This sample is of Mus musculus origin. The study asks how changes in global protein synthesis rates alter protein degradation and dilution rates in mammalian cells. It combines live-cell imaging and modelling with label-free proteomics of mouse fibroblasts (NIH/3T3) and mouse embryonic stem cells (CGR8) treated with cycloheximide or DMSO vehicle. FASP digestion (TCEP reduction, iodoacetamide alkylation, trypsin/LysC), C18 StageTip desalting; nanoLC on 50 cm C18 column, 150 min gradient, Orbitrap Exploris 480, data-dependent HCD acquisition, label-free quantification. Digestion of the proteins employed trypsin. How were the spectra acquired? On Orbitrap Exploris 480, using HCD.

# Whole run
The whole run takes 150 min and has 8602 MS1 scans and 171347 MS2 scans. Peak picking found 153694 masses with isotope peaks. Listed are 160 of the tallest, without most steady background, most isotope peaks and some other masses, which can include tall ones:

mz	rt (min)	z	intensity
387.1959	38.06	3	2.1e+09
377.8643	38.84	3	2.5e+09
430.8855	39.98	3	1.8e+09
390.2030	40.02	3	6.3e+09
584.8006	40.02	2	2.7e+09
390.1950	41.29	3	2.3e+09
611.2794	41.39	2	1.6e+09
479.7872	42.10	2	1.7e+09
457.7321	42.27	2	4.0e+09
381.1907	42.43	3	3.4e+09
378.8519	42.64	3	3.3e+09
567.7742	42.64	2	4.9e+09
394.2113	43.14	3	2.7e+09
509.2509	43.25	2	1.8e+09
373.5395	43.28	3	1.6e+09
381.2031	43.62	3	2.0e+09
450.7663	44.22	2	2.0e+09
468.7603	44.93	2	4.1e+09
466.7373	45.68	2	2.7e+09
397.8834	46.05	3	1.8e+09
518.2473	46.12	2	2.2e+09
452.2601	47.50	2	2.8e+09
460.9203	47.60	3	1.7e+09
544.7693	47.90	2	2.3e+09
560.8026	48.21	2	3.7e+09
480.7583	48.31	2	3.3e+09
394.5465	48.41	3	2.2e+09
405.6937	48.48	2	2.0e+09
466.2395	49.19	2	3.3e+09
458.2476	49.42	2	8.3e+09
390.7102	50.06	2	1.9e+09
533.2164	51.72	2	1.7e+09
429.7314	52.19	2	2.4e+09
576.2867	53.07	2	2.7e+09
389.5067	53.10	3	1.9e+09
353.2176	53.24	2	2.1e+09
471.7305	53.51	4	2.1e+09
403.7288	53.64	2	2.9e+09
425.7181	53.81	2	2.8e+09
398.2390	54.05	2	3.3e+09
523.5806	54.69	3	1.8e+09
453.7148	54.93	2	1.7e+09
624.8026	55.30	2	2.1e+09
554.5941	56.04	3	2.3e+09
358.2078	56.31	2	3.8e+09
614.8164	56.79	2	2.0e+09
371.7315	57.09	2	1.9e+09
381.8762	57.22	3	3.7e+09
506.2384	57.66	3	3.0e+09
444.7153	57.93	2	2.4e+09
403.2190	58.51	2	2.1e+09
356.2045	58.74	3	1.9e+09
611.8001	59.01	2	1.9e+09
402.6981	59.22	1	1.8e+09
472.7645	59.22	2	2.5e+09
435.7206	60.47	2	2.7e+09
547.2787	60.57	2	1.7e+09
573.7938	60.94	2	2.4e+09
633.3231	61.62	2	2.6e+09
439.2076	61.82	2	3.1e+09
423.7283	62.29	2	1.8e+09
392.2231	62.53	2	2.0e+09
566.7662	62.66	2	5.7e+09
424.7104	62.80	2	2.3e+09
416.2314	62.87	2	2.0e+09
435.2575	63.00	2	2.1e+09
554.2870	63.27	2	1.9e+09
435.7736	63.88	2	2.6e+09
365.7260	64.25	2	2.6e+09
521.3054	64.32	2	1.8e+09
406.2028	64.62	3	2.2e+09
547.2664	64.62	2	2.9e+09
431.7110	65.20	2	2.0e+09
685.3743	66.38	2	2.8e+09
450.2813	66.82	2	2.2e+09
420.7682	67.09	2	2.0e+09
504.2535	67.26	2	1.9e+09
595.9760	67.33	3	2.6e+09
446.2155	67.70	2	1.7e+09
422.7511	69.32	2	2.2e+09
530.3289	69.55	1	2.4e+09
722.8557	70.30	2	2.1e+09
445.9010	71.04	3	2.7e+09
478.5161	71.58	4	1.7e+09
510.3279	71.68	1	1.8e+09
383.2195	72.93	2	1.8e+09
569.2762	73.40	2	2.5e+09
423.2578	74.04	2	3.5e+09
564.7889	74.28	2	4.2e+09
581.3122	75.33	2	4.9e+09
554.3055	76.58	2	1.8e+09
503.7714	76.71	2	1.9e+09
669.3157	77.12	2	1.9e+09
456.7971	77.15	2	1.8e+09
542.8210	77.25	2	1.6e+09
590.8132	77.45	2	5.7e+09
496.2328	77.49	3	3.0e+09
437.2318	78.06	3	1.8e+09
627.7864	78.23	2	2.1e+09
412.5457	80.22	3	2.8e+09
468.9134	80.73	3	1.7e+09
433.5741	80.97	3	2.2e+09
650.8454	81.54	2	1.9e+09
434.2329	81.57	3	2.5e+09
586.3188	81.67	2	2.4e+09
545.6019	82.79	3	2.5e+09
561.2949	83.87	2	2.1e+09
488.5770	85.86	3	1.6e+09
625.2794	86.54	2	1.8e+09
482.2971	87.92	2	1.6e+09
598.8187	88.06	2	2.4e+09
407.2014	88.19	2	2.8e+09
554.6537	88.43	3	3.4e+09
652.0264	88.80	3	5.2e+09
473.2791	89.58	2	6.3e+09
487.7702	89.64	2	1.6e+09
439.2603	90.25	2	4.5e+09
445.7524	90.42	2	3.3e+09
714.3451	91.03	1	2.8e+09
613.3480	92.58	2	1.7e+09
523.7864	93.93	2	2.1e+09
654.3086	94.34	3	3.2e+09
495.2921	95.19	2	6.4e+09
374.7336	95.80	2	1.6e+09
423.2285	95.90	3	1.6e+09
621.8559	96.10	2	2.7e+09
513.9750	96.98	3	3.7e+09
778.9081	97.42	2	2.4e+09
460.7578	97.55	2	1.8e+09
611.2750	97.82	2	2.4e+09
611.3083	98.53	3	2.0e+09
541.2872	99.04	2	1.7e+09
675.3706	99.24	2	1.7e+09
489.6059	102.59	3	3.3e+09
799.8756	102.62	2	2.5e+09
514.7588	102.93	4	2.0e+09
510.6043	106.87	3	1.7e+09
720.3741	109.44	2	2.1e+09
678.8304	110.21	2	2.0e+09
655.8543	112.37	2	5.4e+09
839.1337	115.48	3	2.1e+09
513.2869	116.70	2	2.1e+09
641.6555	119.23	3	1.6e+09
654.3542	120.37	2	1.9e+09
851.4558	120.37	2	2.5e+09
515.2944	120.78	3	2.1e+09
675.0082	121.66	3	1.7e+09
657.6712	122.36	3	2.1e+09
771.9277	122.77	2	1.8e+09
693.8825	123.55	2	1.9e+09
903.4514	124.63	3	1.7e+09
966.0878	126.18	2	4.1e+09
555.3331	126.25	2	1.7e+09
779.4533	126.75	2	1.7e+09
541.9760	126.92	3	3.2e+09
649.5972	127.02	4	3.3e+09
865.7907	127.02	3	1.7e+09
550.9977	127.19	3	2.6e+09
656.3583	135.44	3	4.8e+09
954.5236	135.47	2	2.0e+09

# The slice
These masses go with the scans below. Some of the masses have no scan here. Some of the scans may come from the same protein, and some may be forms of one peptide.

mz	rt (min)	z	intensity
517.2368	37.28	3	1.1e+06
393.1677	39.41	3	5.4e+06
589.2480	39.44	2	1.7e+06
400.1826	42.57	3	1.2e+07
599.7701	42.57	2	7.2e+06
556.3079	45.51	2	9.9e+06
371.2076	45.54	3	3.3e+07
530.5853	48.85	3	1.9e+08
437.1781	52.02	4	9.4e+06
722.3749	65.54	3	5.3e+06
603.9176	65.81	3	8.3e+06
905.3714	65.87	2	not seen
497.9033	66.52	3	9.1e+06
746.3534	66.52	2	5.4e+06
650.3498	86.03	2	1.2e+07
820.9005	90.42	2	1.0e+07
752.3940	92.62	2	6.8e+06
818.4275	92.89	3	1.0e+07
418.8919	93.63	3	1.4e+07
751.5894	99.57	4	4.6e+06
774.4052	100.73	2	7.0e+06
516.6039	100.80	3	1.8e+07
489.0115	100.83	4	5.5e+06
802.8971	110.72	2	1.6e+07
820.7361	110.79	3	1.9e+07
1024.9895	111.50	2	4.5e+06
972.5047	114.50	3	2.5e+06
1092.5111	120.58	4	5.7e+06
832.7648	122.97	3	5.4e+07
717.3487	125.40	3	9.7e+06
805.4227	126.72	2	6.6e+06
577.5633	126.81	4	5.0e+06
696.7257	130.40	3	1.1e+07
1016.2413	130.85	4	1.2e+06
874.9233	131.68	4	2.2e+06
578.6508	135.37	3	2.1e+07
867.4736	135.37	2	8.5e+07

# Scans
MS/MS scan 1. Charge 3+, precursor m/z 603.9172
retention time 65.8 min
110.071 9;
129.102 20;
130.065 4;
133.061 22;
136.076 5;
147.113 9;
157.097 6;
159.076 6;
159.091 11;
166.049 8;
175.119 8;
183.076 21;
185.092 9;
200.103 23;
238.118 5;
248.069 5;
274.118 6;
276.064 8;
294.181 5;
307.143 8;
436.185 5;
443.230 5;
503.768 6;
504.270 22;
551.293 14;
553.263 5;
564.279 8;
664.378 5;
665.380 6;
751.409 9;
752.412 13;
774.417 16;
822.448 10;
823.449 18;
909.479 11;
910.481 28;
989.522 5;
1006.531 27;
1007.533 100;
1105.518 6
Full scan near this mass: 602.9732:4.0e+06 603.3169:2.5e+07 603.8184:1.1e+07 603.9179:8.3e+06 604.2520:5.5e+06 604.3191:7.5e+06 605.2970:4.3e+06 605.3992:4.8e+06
Rank 1: DC[Carbamidomethyl]QDWSDEPIKEC[Carbamidomethyl]K
Conf.: secure, 99%
Source protein: Low-density lipoprotein receptor (Ldlr, P35951)
Fragment assignments: 129.102 -> y1-H2O | 774.417 -> y6 | 159.091 -> imm. W | 147.113 -> y1 | 564.279 -> y4 | 276.064 -> b2 | 307.143 -> y2 | 1105.518 -> y9 | 553.263 -> y9 2+ | 436.185 -> y3 | 443.230 -> y7-H2O 2+ | 248.069 -> a2
Probably mixed in: AQPSASLGVGYR/2 at m/z 603.32, with 175.119 -> y1 | 200.103 -> b2 | 551.293 -> y5 | 664.378 -> y6 | 751.409 -> y7 | 822.448 -> y8 | 909.479 -> y9 | 1006.531 -> y10

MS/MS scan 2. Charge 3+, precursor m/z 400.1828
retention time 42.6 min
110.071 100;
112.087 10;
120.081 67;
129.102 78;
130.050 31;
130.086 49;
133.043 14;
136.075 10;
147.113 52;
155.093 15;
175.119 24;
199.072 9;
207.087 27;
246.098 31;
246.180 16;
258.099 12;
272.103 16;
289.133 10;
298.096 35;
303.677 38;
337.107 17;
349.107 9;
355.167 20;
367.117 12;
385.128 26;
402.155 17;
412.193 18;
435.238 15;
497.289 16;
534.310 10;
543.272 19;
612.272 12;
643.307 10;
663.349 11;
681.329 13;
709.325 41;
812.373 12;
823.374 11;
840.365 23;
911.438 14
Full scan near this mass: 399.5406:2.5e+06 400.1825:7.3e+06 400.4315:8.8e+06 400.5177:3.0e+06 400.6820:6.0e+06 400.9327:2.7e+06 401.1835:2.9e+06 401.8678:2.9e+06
Rank 1: NGGFC[Carbamidomethyl]EVC[Carbamidomethyl]KK
Conf.: secure, 99%
Source protein: Prosaposin (Psap, Q61207)
Fragment assignments: 129.102 -> y1-H2O | 120.081 -> imm. F | 147.113 -> y1 | 130.086 -> y1-NH3 | 412.193 -> y6 2+ | 435.238 -> y3 | 133.043 -> imm. C(cam) | 823.374 -> y6 | 663.349 -> y5 | 534.310 -> y4

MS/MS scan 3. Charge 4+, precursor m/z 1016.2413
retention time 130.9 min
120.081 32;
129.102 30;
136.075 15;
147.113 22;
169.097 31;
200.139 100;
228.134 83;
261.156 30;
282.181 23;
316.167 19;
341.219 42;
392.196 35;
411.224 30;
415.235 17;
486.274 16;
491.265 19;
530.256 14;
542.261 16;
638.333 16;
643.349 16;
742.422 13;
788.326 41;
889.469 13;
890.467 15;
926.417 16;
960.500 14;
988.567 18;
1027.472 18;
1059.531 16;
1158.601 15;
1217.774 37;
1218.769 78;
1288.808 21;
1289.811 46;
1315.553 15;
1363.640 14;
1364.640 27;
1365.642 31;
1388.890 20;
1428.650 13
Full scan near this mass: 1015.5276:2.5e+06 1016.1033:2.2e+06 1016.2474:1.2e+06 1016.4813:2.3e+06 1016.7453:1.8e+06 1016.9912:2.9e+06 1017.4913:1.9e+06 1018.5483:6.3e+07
Rank 1: NILPALEMMDPYEQNLVQAHNVILC[Carbamidomethyl]QTC[Carbamidomethyl]QFVMNK
Conf.: probable, 90%
Source protein: Prosaposin (Psap, Q61207)
Fragment assignments: 200.139 -> a2 | 228.134 -> b2 | 341.219 -> b3 | 392.196 -> y3 | 120.081 -> imm. F | 169.097 -> PA internal | 129.102 -> y1-H2O | 261.156 -> y2 | 411.224 -> PALE internal | 282.181 -> LPA internal | 147.113 -> y1 | 491.265 -> y4 | 1027.472 -> y8 | 542.261 -> PALEM internal | 926.417 -> y7 | 638.333 -> y5 | 486.274 -> VILC[Carbamidomethyl] internal | 136.075 -> imm. Y | 1315.553 -> y10 | 1428.650 -> y11

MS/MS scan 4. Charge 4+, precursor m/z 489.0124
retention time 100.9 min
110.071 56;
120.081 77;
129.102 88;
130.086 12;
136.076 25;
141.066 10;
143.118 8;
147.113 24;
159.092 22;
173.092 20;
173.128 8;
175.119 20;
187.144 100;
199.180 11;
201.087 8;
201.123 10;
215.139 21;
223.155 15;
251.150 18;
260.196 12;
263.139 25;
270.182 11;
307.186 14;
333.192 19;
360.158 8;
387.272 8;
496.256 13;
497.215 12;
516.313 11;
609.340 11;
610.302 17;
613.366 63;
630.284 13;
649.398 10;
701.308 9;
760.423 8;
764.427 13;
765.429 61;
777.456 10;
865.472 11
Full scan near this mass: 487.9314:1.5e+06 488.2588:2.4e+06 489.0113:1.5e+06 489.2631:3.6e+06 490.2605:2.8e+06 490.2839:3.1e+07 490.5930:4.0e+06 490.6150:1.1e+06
Rank 1: none found

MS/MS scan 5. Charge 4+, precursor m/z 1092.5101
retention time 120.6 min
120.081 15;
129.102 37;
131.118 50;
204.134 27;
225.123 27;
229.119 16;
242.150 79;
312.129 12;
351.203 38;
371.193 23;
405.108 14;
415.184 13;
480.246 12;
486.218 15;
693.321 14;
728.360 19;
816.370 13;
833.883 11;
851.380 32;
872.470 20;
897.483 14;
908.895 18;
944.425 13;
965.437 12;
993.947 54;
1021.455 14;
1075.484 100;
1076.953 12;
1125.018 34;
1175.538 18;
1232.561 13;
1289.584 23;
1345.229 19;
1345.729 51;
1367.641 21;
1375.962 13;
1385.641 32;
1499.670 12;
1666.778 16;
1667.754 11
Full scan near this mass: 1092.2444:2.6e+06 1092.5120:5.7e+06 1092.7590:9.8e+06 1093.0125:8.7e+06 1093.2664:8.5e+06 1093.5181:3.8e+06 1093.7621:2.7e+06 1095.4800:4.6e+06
Rank 1: LQEESDLELAKETFGVNNTVYGIDAMNPSSRDDFTEFGK
Conf.: secure, 99%
Source protein: Eukaryotic translation initiation factor 3 subunit J-B (Eif3j2, Q66JS6) (or a close relative)
Fragment assignments: 1075.484 -> y19 2+ | 242.150 -> b2 | 993.947 -> y18 2+ | 351.203 -> y3 | 129.102 -> y1-H2O | 1125.018 -> y20 2+ | 851.380 -> y15 2+ | 1385.641 -> y12 | 225.123 -> b2-NH3 | 204.134 -> y2 | 1289.584 -> y23 2+ | 371.193 -> b3 | 1367.641 -> y25 2+ | 728.360 -> y6 | 1175.538 -> y21 2+ | 908.895 -> y16 2+ | 229.119 -> DL internal | 120.081 -> imm. F | 693.321 -> y12 2+ | 1375.962 -> y37 3+ | 1232.561 -> y22 2+ | 944.425 -> b8 | 480.246 -> y4 | 1499.670 -> y13 | 965.437 -> y17 2+

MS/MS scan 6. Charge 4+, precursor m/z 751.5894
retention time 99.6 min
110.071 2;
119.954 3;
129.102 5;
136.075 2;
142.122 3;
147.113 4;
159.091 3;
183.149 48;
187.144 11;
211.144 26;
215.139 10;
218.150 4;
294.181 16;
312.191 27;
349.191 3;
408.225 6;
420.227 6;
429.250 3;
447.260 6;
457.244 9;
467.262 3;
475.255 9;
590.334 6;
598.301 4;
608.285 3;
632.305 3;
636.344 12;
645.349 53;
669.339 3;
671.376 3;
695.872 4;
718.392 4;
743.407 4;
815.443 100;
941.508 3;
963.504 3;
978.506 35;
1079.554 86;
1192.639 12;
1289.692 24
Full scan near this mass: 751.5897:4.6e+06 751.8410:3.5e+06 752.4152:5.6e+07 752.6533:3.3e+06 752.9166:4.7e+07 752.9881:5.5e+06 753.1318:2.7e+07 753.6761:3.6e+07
Rank 1: ANPTTGSLEWLEEDEHYDYHQEIAR
Conf.: uncertain, 45%
Competing matches: EIKDSTFQHDDDNISTTSGFSSRASEK with an M+1 precursor, outside chance, 5%
Source protein: Protein arginine N-methyltransferase 7 (Prmt7, Q922X9), if the peptide is right
Fragment assignments under the best match: 159.091 -> imm. W | 110.071 -> imm. H | 136.075 -> imm. Y

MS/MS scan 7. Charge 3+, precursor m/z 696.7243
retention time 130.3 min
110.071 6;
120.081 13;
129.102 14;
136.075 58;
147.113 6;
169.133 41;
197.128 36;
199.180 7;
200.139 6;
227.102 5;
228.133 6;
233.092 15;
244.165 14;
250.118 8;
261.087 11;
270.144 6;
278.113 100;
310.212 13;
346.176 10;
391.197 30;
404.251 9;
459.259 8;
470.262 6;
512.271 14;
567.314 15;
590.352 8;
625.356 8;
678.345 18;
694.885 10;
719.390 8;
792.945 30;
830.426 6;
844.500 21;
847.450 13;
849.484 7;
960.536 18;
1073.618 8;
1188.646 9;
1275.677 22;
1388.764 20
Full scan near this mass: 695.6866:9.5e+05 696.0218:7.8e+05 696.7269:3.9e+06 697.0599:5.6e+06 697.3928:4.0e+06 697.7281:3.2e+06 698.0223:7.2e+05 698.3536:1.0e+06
Rank 1: YNIIPVLSDILQESVKEK
Conf.: secure, 99%
Source protein: V-type proton ATPase subunit H (Atp6v1h, Q8BVE3)
Fragment assignments: 278.113 -> b2 | 136.075 -> imm. Y | 169.133 -> PV-CO internal | 197.128 -> PV internal | 792.945 -> y14 2+ | 391.197 -> b3 | 1275.677 -> y11 | 1388.764 -> y12 | 960.536 -> y8 | 512.271 -> PVLSD internal | 129.102 -> y1-H2O | 310.212 -> IPV internal | 847.450 -> y7 | 261.087 -> b2-NH3 | 694.885 -> y12 2+ | 404.251 -> y3 | 1188.646 -> y10 | 719.390 -> y6 | 590.352 -> y5 | 1073.618 -> y9 | 250.118 -> a2 | 625.356 -> PVLSDI internal | 849.484 -> y15 2+ | 228.133 -> NI internal | 200.139 -> NI-CO internal | 147.113 -> y1 | 830.426 -> y7-NH3 | 470.262 -> DILQ internal

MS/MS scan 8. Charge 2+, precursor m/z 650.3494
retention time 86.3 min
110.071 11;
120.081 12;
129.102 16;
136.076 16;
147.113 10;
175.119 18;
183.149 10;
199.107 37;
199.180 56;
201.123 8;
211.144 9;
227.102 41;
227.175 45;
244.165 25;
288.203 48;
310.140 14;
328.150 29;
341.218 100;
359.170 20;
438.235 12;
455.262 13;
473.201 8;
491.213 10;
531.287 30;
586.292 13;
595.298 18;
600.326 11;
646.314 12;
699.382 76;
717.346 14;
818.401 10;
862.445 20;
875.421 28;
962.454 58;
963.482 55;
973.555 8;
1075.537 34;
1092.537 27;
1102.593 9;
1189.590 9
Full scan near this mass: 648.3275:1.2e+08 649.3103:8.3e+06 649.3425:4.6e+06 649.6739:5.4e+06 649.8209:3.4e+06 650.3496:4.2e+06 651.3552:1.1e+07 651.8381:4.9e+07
Rank 1: TPEEQLADKLR
Conf.: outside chance, 35%
Source protein: Eukaryotic translation initiation factor 3 subunit J-B (Eif3j2, Q66JS6) (or a close relative), if the peptide is right
Fragment assignments: 288.203 -> y2 | 199.107 -> b2 | 328.150 -> b3 | 175.119 -> y1 | 310.140 -> b3-H2O

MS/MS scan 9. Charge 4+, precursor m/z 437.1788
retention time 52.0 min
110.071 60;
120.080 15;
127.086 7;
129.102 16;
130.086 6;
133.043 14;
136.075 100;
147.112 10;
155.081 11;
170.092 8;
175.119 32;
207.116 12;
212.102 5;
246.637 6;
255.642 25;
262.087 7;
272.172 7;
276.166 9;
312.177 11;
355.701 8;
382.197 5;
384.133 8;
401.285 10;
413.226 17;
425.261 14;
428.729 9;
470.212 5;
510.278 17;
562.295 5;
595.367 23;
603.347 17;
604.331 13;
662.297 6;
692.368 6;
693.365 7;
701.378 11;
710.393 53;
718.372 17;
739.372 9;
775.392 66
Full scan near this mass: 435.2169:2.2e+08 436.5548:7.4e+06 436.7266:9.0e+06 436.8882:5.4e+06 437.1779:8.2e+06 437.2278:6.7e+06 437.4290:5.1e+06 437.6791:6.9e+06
Rank 1: C[Carbamidomethyl]EC[Carbamidomethyl]QAGFHMDPHTR
Conf.: probable, 90%
Source protein: Low-density lipoprotein receptor (Ldlr, P35951)
Fragment assignments: 110.071 -> imm. H | 175.119 -> y1 | 255.642 -> y4 2+ | 510.278 -> y4 | 413.226 -> y3 | 120.080 -> imm. F | 133.043 -> a1 | 207.116 -> y3 2+ | 276.166 -> y2 | 384.133 -> HMD internal | 262.087 -> a2 | 246.637 -> y4-H2O 2+

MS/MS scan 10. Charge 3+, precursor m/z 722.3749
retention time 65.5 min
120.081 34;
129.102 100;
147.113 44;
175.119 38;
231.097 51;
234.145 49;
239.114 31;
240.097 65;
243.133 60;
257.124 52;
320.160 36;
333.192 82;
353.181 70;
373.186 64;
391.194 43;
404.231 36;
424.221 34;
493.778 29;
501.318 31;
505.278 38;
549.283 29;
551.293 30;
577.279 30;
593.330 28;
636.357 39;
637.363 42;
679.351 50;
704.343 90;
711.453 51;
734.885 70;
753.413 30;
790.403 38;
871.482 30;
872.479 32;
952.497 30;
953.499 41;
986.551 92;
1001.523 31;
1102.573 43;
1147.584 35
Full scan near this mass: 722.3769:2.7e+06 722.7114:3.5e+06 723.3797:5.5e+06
Rank 1: QQLAQQPAN[Deamidated]GAAPLKEDAVSK
Conf.: probable, 85%
Source protein: 28S rRNA (cytosine-C(5))-methyltransferase (Nop2, Q922K7)
Fragment assignments: 129.102 -> y1-H2O | 986.551 -> y9 | 353.181 -> b3-NH3 | 734.885 -> y15 2+ | 240.097 -> b2-NH3 | 257.124 -> b2 | 679.351 -> b6-H2O | 234.145 -> y2 | 147.113 -> y1 | 790.403 -> y16-NH3 2+ | 424.221 -> b4-NH3 | 872.479 -> y8-NH3 | 239.114 -> b2-H2O | 871.482 -> y8-H2O | 551.293 -> b5-H2O | 493.778 -> y9 2+ | 593.330 -> y12 2+

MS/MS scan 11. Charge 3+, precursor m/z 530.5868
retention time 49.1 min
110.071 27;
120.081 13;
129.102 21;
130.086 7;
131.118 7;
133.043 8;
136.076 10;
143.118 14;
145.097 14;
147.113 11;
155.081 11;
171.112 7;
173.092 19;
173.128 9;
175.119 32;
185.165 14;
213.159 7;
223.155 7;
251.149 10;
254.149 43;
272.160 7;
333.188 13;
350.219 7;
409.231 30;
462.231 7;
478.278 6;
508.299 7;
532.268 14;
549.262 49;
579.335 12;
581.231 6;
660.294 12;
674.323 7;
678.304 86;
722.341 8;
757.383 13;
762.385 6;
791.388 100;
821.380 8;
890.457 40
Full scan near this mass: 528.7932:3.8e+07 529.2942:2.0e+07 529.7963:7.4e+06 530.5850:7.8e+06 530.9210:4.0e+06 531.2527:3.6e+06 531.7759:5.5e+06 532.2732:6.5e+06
Rank 1: HLVQEDC[Carbamidomethyl]EAVPHR
Conf.: secure, 99%
Source protein: Protein arginine N-methyltransferase 7 (Prmt7, Q922X9)
Fragment assignments: 175.119 -> y1 | 409.231 -> y3 | 110.071 -> imm. H | 579.335 -> y5 | 251.149 -> b2 | 133.043 -> imm. C(cam) | 722.341 -> b6 | 223.155 -> a2 | 508.299 -> y4 | 350.219 -> b3 | 478.278 -> b4

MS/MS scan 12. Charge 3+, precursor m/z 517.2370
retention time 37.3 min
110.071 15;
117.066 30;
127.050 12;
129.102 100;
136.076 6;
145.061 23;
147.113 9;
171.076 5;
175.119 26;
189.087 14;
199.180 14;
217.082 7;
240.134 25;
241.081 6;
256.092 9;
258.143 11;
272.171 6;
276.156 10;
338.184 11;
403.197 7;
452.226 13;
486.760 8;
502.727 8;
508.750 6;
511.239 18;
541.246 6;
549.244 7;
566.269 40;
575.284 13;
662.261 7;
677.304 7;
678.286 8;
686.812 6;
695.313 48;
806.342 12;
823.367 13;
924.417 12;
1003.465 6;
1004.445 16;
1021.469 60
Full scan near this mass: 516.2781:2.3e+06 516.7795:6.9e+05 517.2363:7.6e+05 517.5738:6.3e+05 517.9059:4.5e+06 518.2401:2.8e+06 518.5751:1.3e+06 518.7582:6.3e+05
Rank 1: LLAQDSEHDHNDR
Conf.: favoured, 70%
Competing matches: ESKEETPGTEWEK, outside chance, 5%
Source protein: Voltage-dependent L-type calcium channel subunit beta-3 (Cacnb3, P54285), if the peptide is right
Fragment assignments under the best match: 175.119 -> y1 | 511.239 -> prec-H2O 3+ | 110.071 -> imm. H | 199.180 -> a2 | 662.261 -> y11 2+ | 541.246 -> y4

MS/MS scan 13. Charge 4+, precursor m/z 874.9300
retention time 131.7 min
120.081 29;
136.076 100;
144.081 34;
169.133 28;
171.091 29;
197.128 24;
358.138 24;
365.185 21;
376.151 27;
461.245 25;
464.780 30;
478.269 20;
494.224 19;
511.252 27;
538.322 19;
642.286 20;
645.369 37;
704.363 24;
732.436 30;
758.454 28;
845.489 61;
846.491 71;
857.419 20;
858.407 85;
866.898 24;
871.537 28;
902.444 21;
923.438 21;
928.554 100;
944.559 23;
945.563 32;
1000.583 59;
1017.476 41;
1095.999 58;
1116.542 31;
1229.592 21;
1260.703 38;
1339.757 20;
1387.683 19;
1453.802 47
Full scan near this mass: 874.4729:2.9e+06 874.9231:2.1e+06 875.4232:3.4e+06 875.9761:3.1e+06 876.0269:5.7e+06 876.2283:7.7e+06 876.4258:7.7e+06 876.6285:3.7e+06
Rank 1: TC[Carbamidomethyl]EWIHDSSLSASC[Carbamidomethyl]KEVVDSYLPVILDMIK with an M+1 precursor
Conf.: uncertain, 55%
Source protein: Prosaposin (Psap, Q61207), if the peptide is right
Fragment assignments: 136.076 -> imm. Y | 928.554 -> y8 | 464.780 -> y8 2+ | 732.436 -> y6

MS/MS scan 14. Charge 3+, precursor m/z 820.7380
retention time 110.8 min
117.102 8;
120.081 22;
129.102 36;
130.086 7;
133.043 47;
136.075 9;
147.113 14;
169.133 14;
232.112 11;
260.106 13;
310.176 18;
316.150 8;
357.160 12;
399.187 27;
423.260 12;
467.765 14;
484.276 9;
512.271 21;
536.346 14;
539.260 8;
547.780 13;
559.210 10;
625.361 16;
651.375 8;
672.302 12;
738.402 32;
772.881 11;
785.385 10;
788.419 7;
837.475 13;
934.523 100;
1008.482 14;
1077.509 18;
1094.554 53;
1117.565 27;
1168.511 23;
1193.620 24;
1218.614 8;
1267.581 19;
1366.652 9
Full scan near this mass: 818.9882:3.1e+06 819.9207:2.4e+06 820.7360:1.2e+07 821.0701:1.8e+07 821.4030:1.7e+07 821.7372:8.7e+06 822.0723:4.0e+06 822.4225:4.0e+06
Rank 1: VKEMFGSGTAC[Carbamidomethyl]VVC[Carbamidomethyl]PVSDILYK
Conf.: secure, 99%
Source protein: Branched-chain-amino-acid aminotransferase, cytosolic (Bcat1, P24288)
Fragment assignments: 934.523 -> y8 | 1094.554 -> y9 | 133.043 -> imm. C(cam) | 129.102 -> y1-H2O | 738.402 -> y6 | 399.187 -> PVSD internal | 1193.620 -> y10 | 1168.511 -> b11 | 120.081 -> imm. F | 512.271 -> PVSDI internal | 1267.581 -> b12 | 310.176 -> y2 | 147.113 -> y1 | 1008.482 -> b10 | 467.765 -> y8 2+ | 536.346 -> y4 | 260.106 -> C[Carbamidomethyl]V internal | 837.475 -> y7 | 547.780 -> y9 2+ | 423.260 -> y3 | 357.160 -> VC[Carbamidomethyl]P internal | 232.112 -> C[Carbamidomethyl]V-CO internal | 136.075 -> imm. Y | 1366.652 -> b13 | 651.375 -> y5 | 316.150 -> SDI internal | 130.086 -> y1-NH3

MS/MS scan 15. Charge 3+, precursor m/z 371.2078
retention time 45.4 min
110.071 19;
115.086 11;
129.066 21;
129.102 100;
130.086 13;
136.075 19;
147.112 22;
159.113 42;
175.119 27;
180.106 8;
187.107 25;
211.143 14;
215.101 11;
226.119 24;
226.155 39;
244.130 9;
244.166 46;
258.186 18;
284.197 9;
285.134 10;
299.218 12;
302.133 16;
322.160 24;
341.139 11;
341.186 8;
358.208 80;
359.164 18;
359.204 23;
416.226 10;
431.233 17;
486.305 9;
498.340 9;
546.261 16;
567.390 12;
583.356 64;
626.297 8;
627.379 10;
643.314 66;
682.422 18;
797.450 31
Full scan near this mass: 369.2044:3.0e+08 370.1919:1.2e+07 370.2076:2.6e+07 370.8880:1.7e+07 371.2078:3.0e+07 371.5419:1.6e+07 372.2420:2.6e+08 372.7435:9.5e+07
Rank 1: AGSVDVPKPNK
Conf.: secure, 99%
Source protein: 28S rRNA (cytosine-C(5))-methyltransferase (Nop2, Q922K7)
Fragment assignments: 129.102 -> y1-H2O | 358.208 -> y3 | 583.356 -> y5 | 797.450 -> y7 | 147.112 -> y1 | 129.066 -> b2 | 682.422 -> y6 | 302.133 -> SVD internal | 130.086 -> y1-NH3 | 486.305 -> y4 | 244.130 -> y2-NH3

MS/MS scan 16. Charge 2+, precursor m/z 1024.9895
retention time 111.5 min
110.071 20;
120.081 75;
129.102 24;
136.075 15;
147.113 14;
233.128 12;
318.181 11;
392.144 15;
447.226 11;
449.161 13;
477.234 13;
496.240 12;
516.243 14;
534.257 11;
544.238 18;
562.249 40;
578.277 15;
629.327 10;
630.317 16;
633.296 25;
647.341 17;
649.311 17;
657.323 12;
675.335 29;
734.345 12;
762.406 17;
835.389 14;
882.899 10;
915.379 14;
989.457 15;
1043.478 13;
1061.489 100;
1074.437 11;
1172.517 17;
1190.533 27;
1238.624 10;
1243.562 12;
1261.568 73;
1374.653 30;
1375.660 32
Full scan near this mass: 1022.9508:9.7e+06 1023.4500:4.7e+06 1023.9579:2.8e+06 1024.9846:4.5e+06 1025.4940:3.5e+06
Rank 1: LGFEDLIAEPETTHSFDK
Conf.: secure, 99%
Source protein: Caveolin-2 (Cav2, Q9WVC3)
Fragment assignments: 1061.489 -> y9 | 120.081 -> imm. F | 1261.568 -> y11 | 562.249 -> b5 | 1375.660 -> y12 iso1 | 1374.653 -> y12 | 675.335 -> b6 | 1190.533 -> y10 | 633.296 -> y5 | 129.102 -> y1-H2O | 110.071 -> imm. H | 544.238 -> b5-H2O | 647.341 -> a6 | 1172.517 -> y10-H2O | 392.144 -> FED internal | 835.389 -> y7 | 147.113 -> y1 | 1043.478 -> y9-H2O | 734.345 -> y6 | 496.240 -> y4 | 657.323 -> b6-H2O | 1243.562 -> y11-H2O | 318.181 -> b3 | 534.257 -> a5 | 447.226 -> b4

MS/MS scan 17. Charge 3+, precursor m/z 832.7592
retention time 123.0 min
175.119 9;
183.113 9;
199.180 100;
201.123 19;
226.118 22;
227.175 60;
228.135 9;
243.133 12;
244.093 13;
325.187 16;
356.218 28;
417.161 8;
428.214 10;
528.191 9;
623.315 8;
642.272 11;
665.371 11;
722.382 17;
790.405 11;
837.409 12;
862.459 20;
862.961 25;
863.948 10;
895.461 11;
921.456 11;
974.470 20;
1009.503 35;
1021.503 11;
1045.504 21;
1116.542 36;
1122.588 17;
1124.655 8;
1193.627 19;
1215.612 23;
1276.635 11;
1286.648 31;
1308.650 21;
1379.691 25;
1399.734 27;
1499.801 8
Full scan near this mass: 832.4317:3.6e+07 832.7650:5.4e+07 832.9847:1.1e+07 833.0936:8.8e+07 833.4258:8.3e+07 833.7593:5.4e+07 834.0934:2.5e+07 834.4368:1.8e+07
Rank 1: LLEVSDDPQ[Deamidated]VLAVAAHDVGEYVR
Conf.: uncertain, 45%
Competing matches: LLEVSDDPQVLAVAAHDVGEYVR with an M+1 precursor, outside chance, 35%
Source protein: V-type proton ATPase subunit H (Atp6v1h, Q8BVE3)
Fragment assignments under the best match: 199.180 -> a2 | 227.175 -> b2 | 1116.542 -> y10 | 1286.648 -> y12 | 356.218 -> b3 | 1399.734 -> y13 | 1215.612 -> y11 | 1045.504 -> y9 | 974.470 -> y8 | 722.382 -> y6 | 837.409 -> y7 | 243.133 -> LE internal | 1021.503 -> y19 2+ | 175.119 -> y1 | 417.161 -> VSDD internal | 623.315 -> y5

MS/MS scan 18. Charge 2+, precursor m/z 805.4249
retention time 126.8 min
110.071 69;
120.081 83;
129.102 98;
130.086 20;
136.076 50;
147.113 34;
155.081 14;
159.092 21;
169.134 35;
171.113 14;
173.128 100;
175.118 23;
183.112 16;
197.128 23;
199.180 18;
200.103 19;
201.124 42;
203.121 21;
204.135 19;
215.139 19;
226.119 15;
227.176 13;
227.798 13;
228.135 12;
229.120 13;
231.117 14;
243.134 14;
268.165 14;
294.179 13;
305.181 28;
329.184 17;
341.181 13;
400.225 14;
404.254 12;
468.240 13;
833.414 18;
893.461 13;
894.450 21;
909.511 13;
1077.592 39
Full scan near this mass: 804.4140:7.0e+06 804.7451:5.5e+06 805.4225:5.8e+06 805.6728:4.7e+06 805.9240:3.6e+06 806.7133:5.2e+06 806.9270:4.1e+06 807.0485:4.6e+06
Rank 1: LSSMNPAFVMPFLR
Conf.: favoured, 70%
Competing matches: LIPGC[Carbamidomethyl]SRSIYSATGK, outside chance, 5%
Source protein: Serine/threonine-protein kinase mTOR (Mtor, Q9JLN9), if the peptide is right
Fragment assignments under the best match: 173.128 -> a2 | 120.081 -> imm. F | 201.124 -> b2 | 1077.592 -> y9 | 175.118 -> y1 | 183.112 -> b2-H2O | 909.511 -> y7

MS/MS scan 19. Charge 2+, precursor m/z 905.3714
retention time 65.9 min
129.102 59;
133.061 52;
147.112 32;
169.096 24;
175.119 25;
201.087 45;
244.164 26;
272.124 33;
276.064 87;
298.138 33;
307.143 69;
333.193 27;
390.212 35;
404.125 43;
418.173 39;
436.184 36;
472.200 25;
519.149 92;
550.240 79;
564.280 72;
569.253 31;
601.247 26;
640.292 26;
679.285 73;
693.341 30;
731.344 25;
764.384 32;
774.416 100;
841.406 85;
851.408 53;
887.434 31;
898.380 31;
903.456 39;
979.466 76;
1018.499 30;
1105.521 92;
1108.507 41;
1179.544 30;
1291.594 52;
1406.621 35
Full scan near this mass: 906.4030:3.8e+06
Same neutral mass as scan 1, in a different charge state and at about the same time. Recurring here: scan 1's b2, y1, y2, y3, y4, y6 and y9.
Rank 1: DC[Carbamidomethyl]QDWSDEPIKEC[Carbamidomethyl]K
Conf.: secure, 99%
Source protein: Low-density lipoprotein receptor (Ldlr, P35951)
Fragment assignments: 774.416 -> y6 | 519.149 -> b4 | 1105.521 -> y9 | 276.064 -> b2 | 564.280 -> y4 | 307.143 -> y2 | 129.102 -> y1-H2O | 1291.594 -> y10 | 404.125 -> b3 | 903.456 -> y7 | 418.173 -> y3-H2O | 436.184 -> y3 | 1406.621 -> y11 | 147.112 -> y1
Probably mixed in: EAAEAEPAEPSSPAAEAEGASASSTSSPK/3 at m/z 906.07, with 201.087 -> b2 | 244.164 -> y2 | 272.124 -> b3 | 472.200 -> b5 | 601.247 -> b6 | 693.341 -> y7 | 851.408 -> y9 | 898.380 -> b9 | 979.466 -> y11 | 1108.507 -> y12 | 1179.544 -> y13

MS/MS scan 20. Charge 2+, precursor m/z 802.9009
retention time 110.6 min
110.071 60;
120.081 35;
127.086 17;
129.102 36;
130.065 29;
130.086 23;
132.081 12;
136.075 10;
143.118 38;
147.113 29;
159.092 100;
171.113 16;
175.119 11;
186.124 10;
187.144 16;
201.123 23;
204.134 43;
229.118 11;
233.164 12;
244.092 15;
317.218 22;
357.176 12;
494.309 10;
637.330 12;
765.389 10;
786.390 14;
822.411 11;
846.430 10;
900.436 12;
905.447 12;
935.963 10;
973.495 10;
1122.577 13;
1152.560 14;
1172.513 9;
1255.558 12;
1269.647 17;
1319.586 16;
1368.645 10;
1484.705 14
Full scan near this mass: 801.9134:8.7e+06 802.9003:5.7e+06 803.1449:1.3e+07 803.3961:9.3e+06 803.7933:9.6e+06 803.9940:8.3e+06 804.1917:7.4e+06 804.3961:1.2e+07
Rank 1: FLNEQDLDELVNR
Conf.: uncertain, 60%
Source protein: Zinc fingers and homeoboxes protein 1 (Zhx1, P70121), if the peptide is right
Fragment assignments: 120.081 -> imm. F | 233.164 -> a2 | 175.119 -> y1 | 973.495 -> y8
Probably mixed in: AVTLHDQGTTQWADLSSQFYLREEDIGK/4 at m/z 802.89, with 147.113 -> y1 | 171.113 -> b2 | 204.134 -> y2 | 317.218 -> y3 | 637.330 -> b6 | 765.389 -> b7 | 822.411 -> b8 | 846.430 -> y7 | 1122.577 -> y9 | 1152.560 -> b11 | 1269.647 -> y10

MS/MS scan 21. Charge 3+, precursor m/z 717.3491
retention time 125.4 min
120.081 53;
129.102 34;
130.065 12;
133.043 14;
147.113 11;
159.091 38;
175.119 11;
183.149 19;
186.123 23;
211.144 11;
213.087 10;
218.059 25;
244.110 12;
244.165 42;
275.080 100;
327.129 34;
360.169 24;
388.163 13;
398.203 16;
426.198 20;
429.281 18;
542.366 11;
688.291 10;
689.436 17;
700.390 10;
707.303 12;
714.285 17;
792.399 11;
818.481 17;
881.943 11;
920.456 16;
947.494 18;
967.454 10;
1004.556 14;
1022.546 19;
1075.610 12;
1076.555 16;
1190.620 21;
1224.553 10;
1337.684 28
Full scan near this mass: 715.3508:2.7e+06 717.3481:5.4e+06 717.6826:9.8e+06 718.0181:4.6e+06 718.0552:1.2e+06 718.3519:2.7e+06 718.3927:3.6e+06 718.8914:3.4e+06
Rank 1: C[Carbamidomethyl]GGLPDNVFDAWEFLGKPK
Conf.: secure, 99%
Source protein: Tyrosyl-DNA phosphodiesterase 2 (Tdp2, Q9JJX7)
Fragment assignments: 275.080 -> b3 | 120.081 -> imm. F | 244.165 -> y2 | 159.091 -> imm. W | 327.129 -> PDN internal | 129.102 -> y1-H2O | 1337.684 -> y11 | 218.059 -> b2 | 360.169 -> a4 | 186.123 -> GK internal | 1190.620 -> y10 | 426.198 -> PDNV internal | 183.149 -> LP-CO internal | 429.281 -> y4 | 689.436 -> y6 | 818.481 -> y7 | 714.285 -> b7 | 133.043 -> a1 | 1004.556 -> y8 | 388.163 -> b4 | 881.943 -> y15 2+ | 211.144 -> LP internal | 147.113 -> y1 | 542.366 -> y5 | 688.291 -> PDNVFD internal | 213.087 -> PD internal

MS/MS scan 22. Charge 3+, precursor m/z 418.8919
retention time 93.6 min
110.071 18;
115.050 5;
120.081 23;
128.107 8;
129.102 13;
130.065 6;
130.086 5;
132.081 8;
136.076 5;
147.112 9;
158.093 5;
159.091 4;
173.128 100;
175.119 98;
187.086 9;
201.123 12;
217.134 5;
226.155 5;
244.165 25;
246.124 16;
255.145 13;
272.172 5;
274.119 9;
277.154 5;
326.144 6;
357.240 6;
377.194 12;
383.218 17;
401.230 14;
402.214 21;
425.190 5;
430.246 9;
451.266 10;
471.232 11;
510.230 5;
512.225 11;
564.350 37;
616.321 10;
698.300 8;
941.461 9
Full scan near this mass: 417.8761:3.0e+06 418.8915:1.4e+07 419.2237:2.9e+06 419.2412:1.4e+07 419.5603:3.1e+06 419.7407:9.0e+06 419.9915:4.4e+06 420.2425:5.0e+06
Rank 1: SIISTHWWPK
Conf.: secure, 99%
Source protein: human endogenous retrovirus K endopeptidase (gag, Q61213)
Fragment assignments: 173.128 -> a2 | 244.165 -> y2 | 110.071 -> imm. H | 129.102 -> y1-H2O | 377.194 -> y5 2+ | 201.123 -> b2 | 471.232 -> y7 2+ | 512.225 -> STHW internal | 616.321 -> y4 | 941.461 -> y7 | 147.112 -> y1 | 430.246 -> y3 | 326.144 -> STH internal | 226.155 -> y2-H2O | 130.086 -> y1-NH3 | 425.190 -> THW internal | 159.091 -> imm. W

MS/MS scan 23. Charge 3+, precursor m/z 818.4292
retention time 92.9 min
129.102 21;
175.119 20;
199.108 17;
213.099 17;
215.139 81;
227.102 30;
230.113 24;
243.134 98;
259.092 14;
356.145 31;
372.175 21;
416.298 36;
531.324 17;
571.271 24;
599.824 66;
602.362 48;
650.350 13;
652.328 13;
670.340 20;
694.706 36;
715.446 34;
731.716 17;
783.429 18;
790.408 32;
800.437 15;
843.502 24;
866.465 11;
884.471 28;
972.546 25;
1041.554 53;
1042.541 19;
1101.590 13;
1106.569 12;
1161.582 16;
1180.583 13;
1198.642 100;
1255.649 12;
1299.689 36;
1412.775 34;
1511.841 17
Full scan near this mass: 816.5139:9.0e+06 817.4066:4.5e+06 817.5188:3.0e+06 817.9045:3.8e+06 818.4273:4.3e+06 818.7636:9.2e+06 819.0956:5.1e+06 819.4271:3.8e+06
Rank 1: LEEPEESKVLTPEEQLADKLR
Conf.: secure, 99%
Source protein: Eukaryotic translation initiation factor 3 subunit J-B (Eif3j2, Q66JS6) (or a close relative)
Fragment assignments: 1198.642 -> y10 | 243.134 -> b2 | 215.139 -> a2 | 599.824 -> y10 2+ | 1041.554 -> y18 2+ | 602.362 -> y5 | 416.298 -> y3 | 1299.689 -> y11 | 694.706 -> y18 3+ | 1412.775 -> y12 | 715.446 -> y6 | 356.145 -> EEP internal | 227.102 -> EP internal | 972.546 -> y8 | 571.271 -> PEESK internal | 843.502 -> y7 | 372.175 -> b3 | 175.119 -> y1 | 670.340 -> PEESKV internal | 531.324 -> y4 | 199.108 -> TP internal | 1511.841 -> y13 | 259.092 -> EE internal | 650.350 -> y11 2+ | 1101.590 -> y9 | 1255.649 -> b11

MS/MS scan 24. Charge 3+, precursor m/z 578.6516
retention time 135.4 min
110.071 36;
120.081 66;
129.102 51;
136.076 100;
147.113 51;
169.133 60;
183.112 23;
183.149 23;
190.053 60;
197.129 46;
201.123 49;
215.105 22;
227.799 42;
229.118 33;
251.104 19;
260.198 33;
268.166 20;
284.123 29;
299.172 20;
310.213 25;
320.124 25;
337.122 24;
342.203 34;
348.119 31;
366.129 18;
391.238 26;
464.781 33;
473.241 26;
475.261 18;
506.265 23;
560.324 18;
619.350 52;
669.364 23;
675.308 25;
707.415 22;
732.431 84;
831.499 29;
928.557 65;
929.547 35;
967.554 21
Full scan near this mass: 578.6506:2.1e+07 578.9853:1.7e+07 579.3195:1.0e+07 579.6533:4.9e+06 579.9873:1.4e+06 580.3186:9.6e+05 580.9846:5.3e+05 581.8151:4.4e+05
Rank 1: EVVDSYLPVILDMIK
Conf.: secure, 99%
Source protein: Prosaposin (Psap, Q61207)
Fragment assignments: 136.076 -> imm. Y | 732.431 -> y6 | 928.557 -> y8 | 169.133 -> PV-CO internal | 619.350 -> y5 | 129.102 -> y1-H2O | 147.113 -> y1 | 201.123 -> a2 | 197.129 -> PV internal | 342.203 -> ILD internal | 260.198 -> y2 | 464.781 -> y8 2+ | 229.118 -> b2 | 348.119 -> DSY-H2O internal | 831.499 -> y7 | 391.238 -> y3 | 473.241 -> ILDM internal | 310.213 -> LPV internal | 669.364 -> PVILDM internal | 506.265 -> y4 | 215.105 -> VD internal | 251.104 -> SY internal | 366.129 -> DSY internal

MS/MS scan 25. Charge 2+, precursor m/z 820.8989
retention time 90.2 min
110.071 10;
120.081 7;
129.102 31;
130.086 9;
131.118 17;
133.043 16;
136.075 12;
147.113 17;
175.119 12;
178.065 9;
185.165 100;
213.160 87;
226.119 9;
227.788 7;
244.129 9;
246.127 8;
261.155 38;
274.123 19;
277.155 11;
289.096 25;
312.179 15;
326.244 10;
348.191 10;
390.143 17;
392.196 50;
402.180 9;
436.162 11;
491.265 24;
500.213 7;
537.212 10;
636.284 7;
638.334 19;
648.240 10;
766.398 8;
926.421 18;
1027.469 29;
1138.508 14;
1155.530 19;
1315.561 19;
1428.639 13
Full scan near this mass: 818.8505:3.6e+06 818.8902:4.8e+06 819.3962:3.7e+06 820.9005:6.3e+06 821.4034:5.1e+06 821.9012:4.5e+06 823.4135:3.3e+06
Relative to scan 3, the neutral mass is about 2421.15 Da lighter. Recurring here: scan 3's y2, y3, y4, y5, y7, y8, y10 and y11.
Rank 1: VILC[Carbamidomethyl]QTC[Carbamidomethyl]QFVMNK
Conf.: secure, 99%
Source protein: Prosaposin (Psap, Q61207)
Fragment assignments: 185.165 -> a2 | 213.160 -> b2 | 392.196 -> y3 | 261.155 -> y2 | 129.102 -> y1-H2O | 1027.469 -> y8 | 289.096 -> C[Carbamidomethyl]Q internal | 491.265 -> y4 | 1315.561 -> y10 | 274.123 -> LC[Carbamidomethyl] internal | 1155.530 -> y9 | 638.334 -> y5 | 926.421 -> y7 | 390.143 -> C[Carbamidomethyl]QT internal | 147.113 -> y1 | 133.043 -> imm. C(cam) | 1138.508 -> y9-NH3 | 1428.639 -> y11 | 436.162 -> C[Carbamidomethyl]QF internal | 326.244 -> b3 | 537.212 -> TC[Carbamidomethyl]QF internal | 244.129 -> y2-NH3 | 402.180 -> LC[Carbamidomethyl]Q internal | 130.086 -> y1-NH3 | 766.398 -> y6 | 246.127 -> LC[Carbamidomethyl]-CO internal | 120.081 -> imm. F

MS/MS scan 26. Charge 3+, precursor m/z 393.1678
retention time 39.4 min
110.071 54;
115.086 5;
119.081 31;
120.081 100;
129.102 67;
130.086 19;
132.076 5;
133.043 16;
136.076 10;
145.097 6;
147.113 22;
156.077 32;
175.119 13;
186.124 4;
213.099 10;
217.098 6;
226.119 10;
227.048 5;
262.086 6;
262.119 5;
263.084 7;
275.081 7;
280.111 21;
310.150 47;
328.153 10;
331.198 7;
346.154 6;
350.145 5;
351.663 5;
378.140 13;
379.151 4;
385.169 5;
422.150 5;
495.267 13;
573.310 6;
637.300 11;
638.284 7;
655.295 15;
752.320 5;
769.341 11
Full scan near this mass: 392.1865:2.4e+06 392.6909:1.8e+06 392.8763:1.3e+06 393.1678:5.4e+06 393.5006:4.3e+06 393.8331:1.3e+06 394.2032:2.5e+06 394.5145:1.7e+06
Rank 1: TC[Carbamidomethyl]FNC[Carbamidomethyl]GKPGH
Conf.: secure, 99%
Source protein: human endogenous retrovirus K endopeptidase (gag, Q61213)
Fragment assignments: 120.081 -> imm. F | 110.071 -> imm. H | 310.150 -> y3 | 156.077 -> y1 | 133.043 -> imm. C(cam) | 655.295 -> y6 | 495.267 -> y5 | 769.341 -> y7 | 213.099 -> y2 | 328.153 -> y6 2+ | 275.081 -> NC[Carbamidomethyl] internal | 262.086 -> b2 | 346.154 -> C[Carbamidomethyl]GK internal | 385.169 -> y7 2+ | 262.119 -> FN internal | 752.320 -> y7-NH3 | 422.150 -> C[Carbamidomethyl]FN internal | 186.124 -> GK internal

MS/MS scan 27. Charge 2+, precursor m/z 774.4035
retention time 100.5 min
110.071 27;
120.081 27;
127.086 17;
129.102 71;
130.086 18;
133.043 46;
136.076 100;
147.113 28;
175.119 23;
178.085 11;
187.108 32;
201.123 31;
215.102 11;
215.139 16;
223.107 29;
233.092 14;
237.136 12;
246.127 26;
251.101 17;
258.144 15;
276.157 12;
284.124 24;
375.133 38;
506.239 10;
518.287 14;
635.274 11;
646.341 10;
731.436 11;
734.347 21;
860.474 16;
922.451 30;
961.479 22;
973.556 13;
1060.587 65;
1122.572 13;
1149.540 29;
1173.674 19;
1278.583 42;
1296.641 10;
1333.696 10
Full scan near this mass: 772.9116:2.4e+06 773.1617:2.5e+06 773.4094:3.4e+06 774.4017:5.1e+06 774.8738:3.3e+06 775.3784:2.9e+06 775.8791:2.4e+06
Rank 1: DVC[Carbamidomethyl]ISLEIDDLKK
Conf.: secure, 99%
Source protein: Eukaryotic translation initiation factor 3 subunit J-B (Eif3j2, Q66JS6) (or a close relative)
Fragment assignments: 129.102 -> y1-H2O | 1060.587 -> y9 | 133.043 -> imm. C(cam) | 375.133 -> b3 | 187.108 -> a2 | 147.113 -> y1 | 1173.674 -> y10 | 130.086 -> y1-NH3 | 860.474 -> y7 | 973.556 -> y8 | 215.102 -> b2 | 731.436 -> y6 | 1333.696 -> y11

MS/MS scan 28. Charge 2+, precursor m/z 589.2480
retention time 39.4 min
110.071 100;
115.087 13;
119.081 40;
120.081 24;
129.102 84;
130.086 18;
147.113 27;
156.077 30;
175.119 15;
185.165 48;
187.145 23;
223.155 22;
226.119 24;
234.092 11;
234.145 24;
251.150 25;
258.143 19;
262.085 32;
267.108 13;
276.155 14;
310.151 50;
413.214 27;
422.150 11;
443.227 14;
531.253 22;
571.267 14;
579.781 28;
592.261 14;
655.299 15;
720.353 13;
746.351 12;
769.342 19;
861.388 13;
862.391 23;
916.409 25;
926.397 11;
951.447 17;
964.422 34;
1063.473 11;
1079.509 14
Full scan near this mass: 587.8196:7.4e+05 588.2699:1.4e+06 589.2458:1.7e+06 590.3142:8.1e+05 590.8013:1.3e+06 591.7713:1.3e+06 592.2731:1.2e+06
The same neutral mass as scan 26, in a different charge state and at about the same time. Shared peaks include that scan's b2, y1, y3, y6 and y7.
Rank 1: TC[Carbamidomethyl]FNC[Carbamidomethyl]GKPGH
Conf.: secure, 99%
Source protein: human endogenous retrovirus K endopeptidase (gag, Q61213)
Fragment assignments: 110.071 -> imm. H | 310.151 -> y3 | 262.085 -> b2 | 156.077 -> y1 | 916.409 -> y8 | 120.081 -> imm. F | 769.342 -> y7 | 655.299 -> y6 | 422.150 -> C[Carbamidomethyl]FN internal | 234.092 -> a2

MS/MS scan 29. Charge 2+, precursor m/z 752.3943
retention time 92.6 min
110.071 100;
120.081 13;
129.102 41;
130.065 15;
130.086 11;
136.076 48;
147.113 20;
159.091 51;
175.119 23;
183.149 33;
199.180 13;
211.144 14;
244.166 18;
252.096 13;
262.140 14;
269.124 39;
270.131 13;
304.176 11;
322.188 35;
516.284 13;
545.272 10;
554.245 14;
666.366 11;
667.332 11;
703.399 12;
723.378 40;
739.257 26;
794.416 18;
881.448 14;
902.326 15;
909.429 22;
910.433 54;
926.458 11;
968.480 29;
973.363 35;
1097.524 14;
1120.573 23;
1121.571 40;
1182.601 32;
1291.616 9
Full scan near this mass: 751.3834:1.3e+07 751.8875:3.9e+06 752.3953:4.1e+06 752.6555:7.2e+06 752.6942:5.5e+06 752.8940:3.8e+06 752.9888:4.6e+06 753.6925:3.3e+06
Rank 1: LAHPFSLAIYEDK
Conf.: probable, 90%
Source protein: Low-density lipoprotein receptor (Ldlr, P35951)
Fragment assignments: 110.071 -> imm. H | 136.076 -> imm. Y | 129.102 -> y1-H2O | 322.188 -> b3 | 1182.601 -> y10 | 147.113 -> y1 | 554.245 -> y4 | 262.140 -> y2 | 120.081 -> imm. F | 516.284 -> PFSLA internal | 304.176 -> b3-H2O | 667.332 -> y5 | 130.086 -> y1-NH3

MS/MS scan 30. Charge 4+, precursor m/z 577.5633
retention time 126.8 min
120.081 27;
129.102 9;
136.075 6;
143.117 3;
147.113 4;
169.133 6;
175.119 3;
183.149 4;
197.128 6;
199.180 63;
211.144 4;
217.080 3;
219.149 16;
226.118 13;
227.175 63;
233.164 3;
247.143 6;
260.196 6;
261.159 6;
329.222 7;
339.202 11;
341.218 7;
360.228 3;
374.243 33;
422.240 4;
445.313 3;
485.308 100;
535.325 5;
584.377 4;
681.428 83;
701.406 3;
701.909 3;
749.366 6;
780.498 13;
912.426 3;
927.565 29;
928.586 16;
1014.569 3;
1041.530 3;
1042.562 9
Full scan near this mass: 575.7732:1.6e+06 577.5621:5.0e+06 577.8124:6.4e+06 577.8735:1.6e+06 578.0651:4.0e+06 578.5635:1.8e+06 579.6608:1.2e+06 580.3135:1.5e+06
Rank 1: VVAPFMSNIPLLLYPQDHPR
Conf.: uncertain, 55%
Source protein: Prosaposin (Psap, Q61207), if the peptide is right
Fragment assignments: 120.081 -> imm. F | 749.366 -> y6 | 136.075 -> imm. Y | 912.426 -> y7 | 175.119 -> y1

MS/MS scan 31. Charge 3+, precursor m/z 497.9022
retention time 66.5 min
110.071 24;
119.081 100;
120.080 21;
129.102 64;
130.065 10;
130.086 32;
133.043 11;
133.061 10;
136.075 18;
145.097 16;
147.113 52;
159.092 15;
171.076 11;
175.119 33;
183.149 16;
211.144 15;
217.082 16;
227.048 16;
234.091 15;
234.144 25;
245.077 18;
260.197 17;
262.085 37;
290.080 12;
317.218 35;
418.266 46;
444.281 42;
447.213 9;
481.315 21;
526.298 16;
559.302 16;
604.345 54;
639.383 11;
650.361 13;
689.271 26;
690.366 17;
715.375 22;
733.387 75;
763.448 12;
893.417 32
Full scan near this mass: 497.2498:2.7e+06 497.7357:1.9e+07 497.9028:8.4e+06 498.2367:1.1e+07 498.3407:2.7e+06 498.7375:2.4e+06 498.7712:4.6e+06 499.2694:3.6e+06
Rank 1: TKNDDDIMDPISK
Conf.: probable, 90%
Source protein: Serine/threonine-protein phosphatase 4 regulatory subunit 3A (Ppp4r3a, Q6P2K6)
Fragment assignments: 129.102 -> y1-H2O | 147.113 -> y1 | 444.281 -> y4 | 130.086 -> y1-NH3 | 689.271 -> b6 | 234.144 -> y2 | 559.302 -> y5
Probably mixed in: TC[Carbamidomethyl]EWTGLK/2 at m/z 497.74, with 260.197 -> y2 | 262.085 -> b2 | 317.218 -> y3 | 418.266 -> y4 | 604.345 -> y5 | 733.387 -> y6 | 893.417 -> y7

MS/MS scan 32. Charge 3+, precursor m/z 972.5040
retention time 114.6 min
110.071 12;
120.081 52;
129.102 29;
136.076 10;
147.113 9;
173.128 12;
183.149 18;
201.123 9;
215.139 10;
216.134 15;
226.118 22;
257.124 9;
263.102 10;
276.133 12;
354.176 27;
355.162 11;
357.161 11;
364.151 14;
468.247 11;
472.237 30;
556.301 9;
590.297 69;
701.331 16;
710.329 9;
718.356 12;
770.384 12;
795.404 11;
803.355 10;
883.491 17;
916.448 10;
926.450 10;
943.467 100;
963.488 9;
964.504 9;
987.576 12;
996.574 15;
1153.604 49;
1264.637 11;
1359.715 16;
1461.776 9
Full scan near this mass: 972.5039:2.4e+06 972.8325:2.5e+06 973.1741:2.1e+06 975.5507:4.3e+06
Rank 1: SLSKPQEILTFDFQQPIPQQPMQSK
Conf.: probable, 90%
Source protein: Protein arginine N-methyltransferase 7 (Prmt7, Q922X9)
Fragment assignments: 943.467 -> y8 | 590.297 -> y5 | 120.081 -> imm. F | 1153.604 -> y10 | 472.237 -> y8 2+ | 129.102 -> y1-H2O | 354.176 -> QQP internal | 226.118 -> PQ internal | 883.491 -> b8 | 1359.715 -> b12 | 701.331 -> y6-NH3 | 996.574 -> b9 | 216.134 -> y2-H2O | 364.151 -> TFD internal | 276.133 -> FQ internal | 173.128 -> a2 | 770.384 -> y13-NH3 2+ | 718.356 -> y6 | 1264.637 -> y11-NH3 | 357.161 -> QPM internal | 355.162 -> PQE internal | 468.247 -> PQEI internal | 263.102 -> FD internal | 215.139 -> LT internal | 147.113 -> y1 | 257.124 -> QQ internal | 710.329 -> PQQPMQ internal | 201.123 -> b2

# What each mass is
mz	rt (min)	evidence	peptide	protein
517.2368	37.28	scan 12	LLAQDSEHDHNDR (uncertain)	Cacnb3, if the peptide is right
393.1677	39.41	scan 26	TC[Carbamidomethyl]FNC[Carbamidomethyl]GKPGH	gag
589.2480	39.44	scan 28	TC[Carbamidomethyl]FNC[Carbamidomethyl]GKPGH	gag
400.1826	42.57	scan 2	NGGFC[Carbamidomethyl]EVC[Carbamidomethyl]KK	Psap
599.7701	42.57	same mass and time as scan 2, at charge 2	NGGFC[Carbamidomethyl]EVC[Carbamidomethyl]KK	Psap
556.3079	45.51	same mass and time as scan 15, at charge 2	AGSVDVPKPNK	Nop2
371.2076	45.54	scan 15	AGSVDVPKPNK	Nop2
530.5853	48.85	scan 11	HLVQEDC[Carbamidomethyl]EAVPHR	Prmt7
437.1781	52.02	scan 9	C[Carbamidomethyl]EC[Carbamidomethyl]QAGFHMDPHTR	Ldlr
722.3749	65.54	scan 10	QQLAQQPAN[Deamidated]GAAPLKEDAVSK	Nop2
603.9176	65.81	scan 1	DC[Carbamidomethyl]QDWSDEPIKEC[Carbamidomethyl]K	Ldlr
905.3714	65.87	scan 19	DC[Carbamidomethyl]QDWSDEPIKEC[Carbamidomethyl]K	Ldlr
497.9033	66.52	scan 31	TKNDDDIMDPISK	Ppp4r3a
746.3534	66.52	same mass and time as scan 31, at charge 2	TKNDDDIMDPISK	Ppp4r3a
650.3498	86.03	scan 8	TPEEQLADKLR (only a guess)	Eif3j2 (or a close relative), if the peptide is right
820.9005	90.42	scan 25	VILC[Carbamidomethyl]QTC[Carbamidomethyl]QFVMNK	Psap
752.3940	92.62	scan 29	LAHPFSLAIYEDK	Ldlr
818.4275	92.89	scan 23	LEEPEESKVLTPEEQLADKLR	Eif3j2 (or a close relative)
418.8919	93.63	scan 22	SIISTHWWPK	gag
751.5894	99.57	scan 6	ANPTTGSLEWLEEDEHYDYHQEIAR (only a guess)	Prmt7, if the peptide is right
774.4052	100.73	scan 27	DVC[Carbamidomethyl]ISLEIDDLKK	Eif3j2 (or a close relative)
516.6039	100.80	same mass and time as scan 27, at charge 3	DVC[Carbamidomethyl]ISLEIDDLKK	Eif3j2 (or a close relative)
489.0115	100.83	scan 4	unknown	-
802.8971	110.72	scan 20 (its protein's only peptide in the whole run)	FLNEQDLDELVNR (uncertain)	Zhx1, if the peptide is right (rests on one peptide)
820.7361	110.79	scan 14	VKEMFGSGTAC[Carbamidomethyl]VVC[Carbamidomethyl]PVSDILYK	Bcat1
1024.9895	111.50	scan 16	LGFEDLIAEPETTHSFDK	Cav2
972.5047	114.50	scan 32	SLSKPQEILTFDFQQPIPQQPMQSK	Prmt7
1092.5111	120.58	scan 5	LQEESDLELAKETFGVNNTVYGIDAMNPSSRDDFTEFGK	Eif3j2 (or a close relative)
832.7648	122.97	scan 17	LLEVSDDPQ[Deamidated]VLAVAAHDVGEYVR (uncertain)	Atp6v1h
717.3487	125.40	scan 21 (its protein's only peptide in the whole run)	C[Carbamidomethyl]GGLPDNVFDAWEFLGKPK	Tdp2 (rests on one peptide)
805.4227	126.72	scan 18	LSSMNPAFVMPFLR (uncertain)	Mtor, if the peptide is right
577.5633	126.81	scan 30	VVAPFMSNIPLLLYPQDHPR (uncertain)	Psap, if the peptide is right
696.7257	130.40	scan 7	YNIIPVLSDILQESVKEK	Atp6v1h
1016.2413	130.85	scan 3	NILPALEMMDPYEQNLVQAHNVILC[Carbamidomethyl]QTC[Carbamidomethyl]QFVMNK	Psap
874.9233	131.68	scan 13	TC[Carbamidomethyl]EWIHDSSLSASC[Carbamidomethyl]KEVVDSYLPVILDMIK with an M+1 precursor (uncertain)	Psap, if the peptide is right
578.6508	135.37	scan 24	EVVDSYLPVILDMIK	Psap
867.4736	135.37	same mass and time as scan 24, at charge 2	EVVDSYLPVILDMIK	Psap

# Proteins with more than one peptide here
- Scans 1, 9, 19 and 29: 3 peptides of Low-density lipoprotein receptor (Ldlr, P35951). These scans cover residues 302-315, 378-391 and 605-617 of its 862 residues.
- Scans 2, 3, 24 and 25: 4 peptides of Prosaposin (Psap, Q61207). These scans cover residues 108-122, 293-326 and 438-447 of its 557 residues. Scans 13 and 30 may belong here too.
- Scans 5, 23 and 27: 3 peptides of Eukaryotic translation initiation factor 3 subunit J-B (Eif3j2, Q66JS6). These scans cover residues 104-124, 128-166 and 191-203 of its 263 residues. Each could also come from a close relative. Scan 8 may belong here too.
- Scans 7 and 17: 2 peptides of V-type proton ATPase subunit H (Atp6v1h, Q8BVE3). These scans cover residues 263-280 and 397-419 of its 483 residues.
- Scans 10 and 15: 2 peptides of 28S rRNA (cytosine-C(5))-methyltransferase (Nop2, Q922K7). These scans cover residues 57-67 and 739-759 of its 793 residues.
- Scans 11 and 32: 2 peptides of Protein arginine N-methyltransferase 7 (Prmt7, Q922X9). These scans cover residues 165-177 and 573-597 of its 692 residues. Scan 6 may belong here too.
- Scans 22, 26 and 28: 2 peptides of human endogenous retrovirus K endopeptidase (gag, Q61213). These scans cover residues 459-468 and 701-710 of its 827 residues.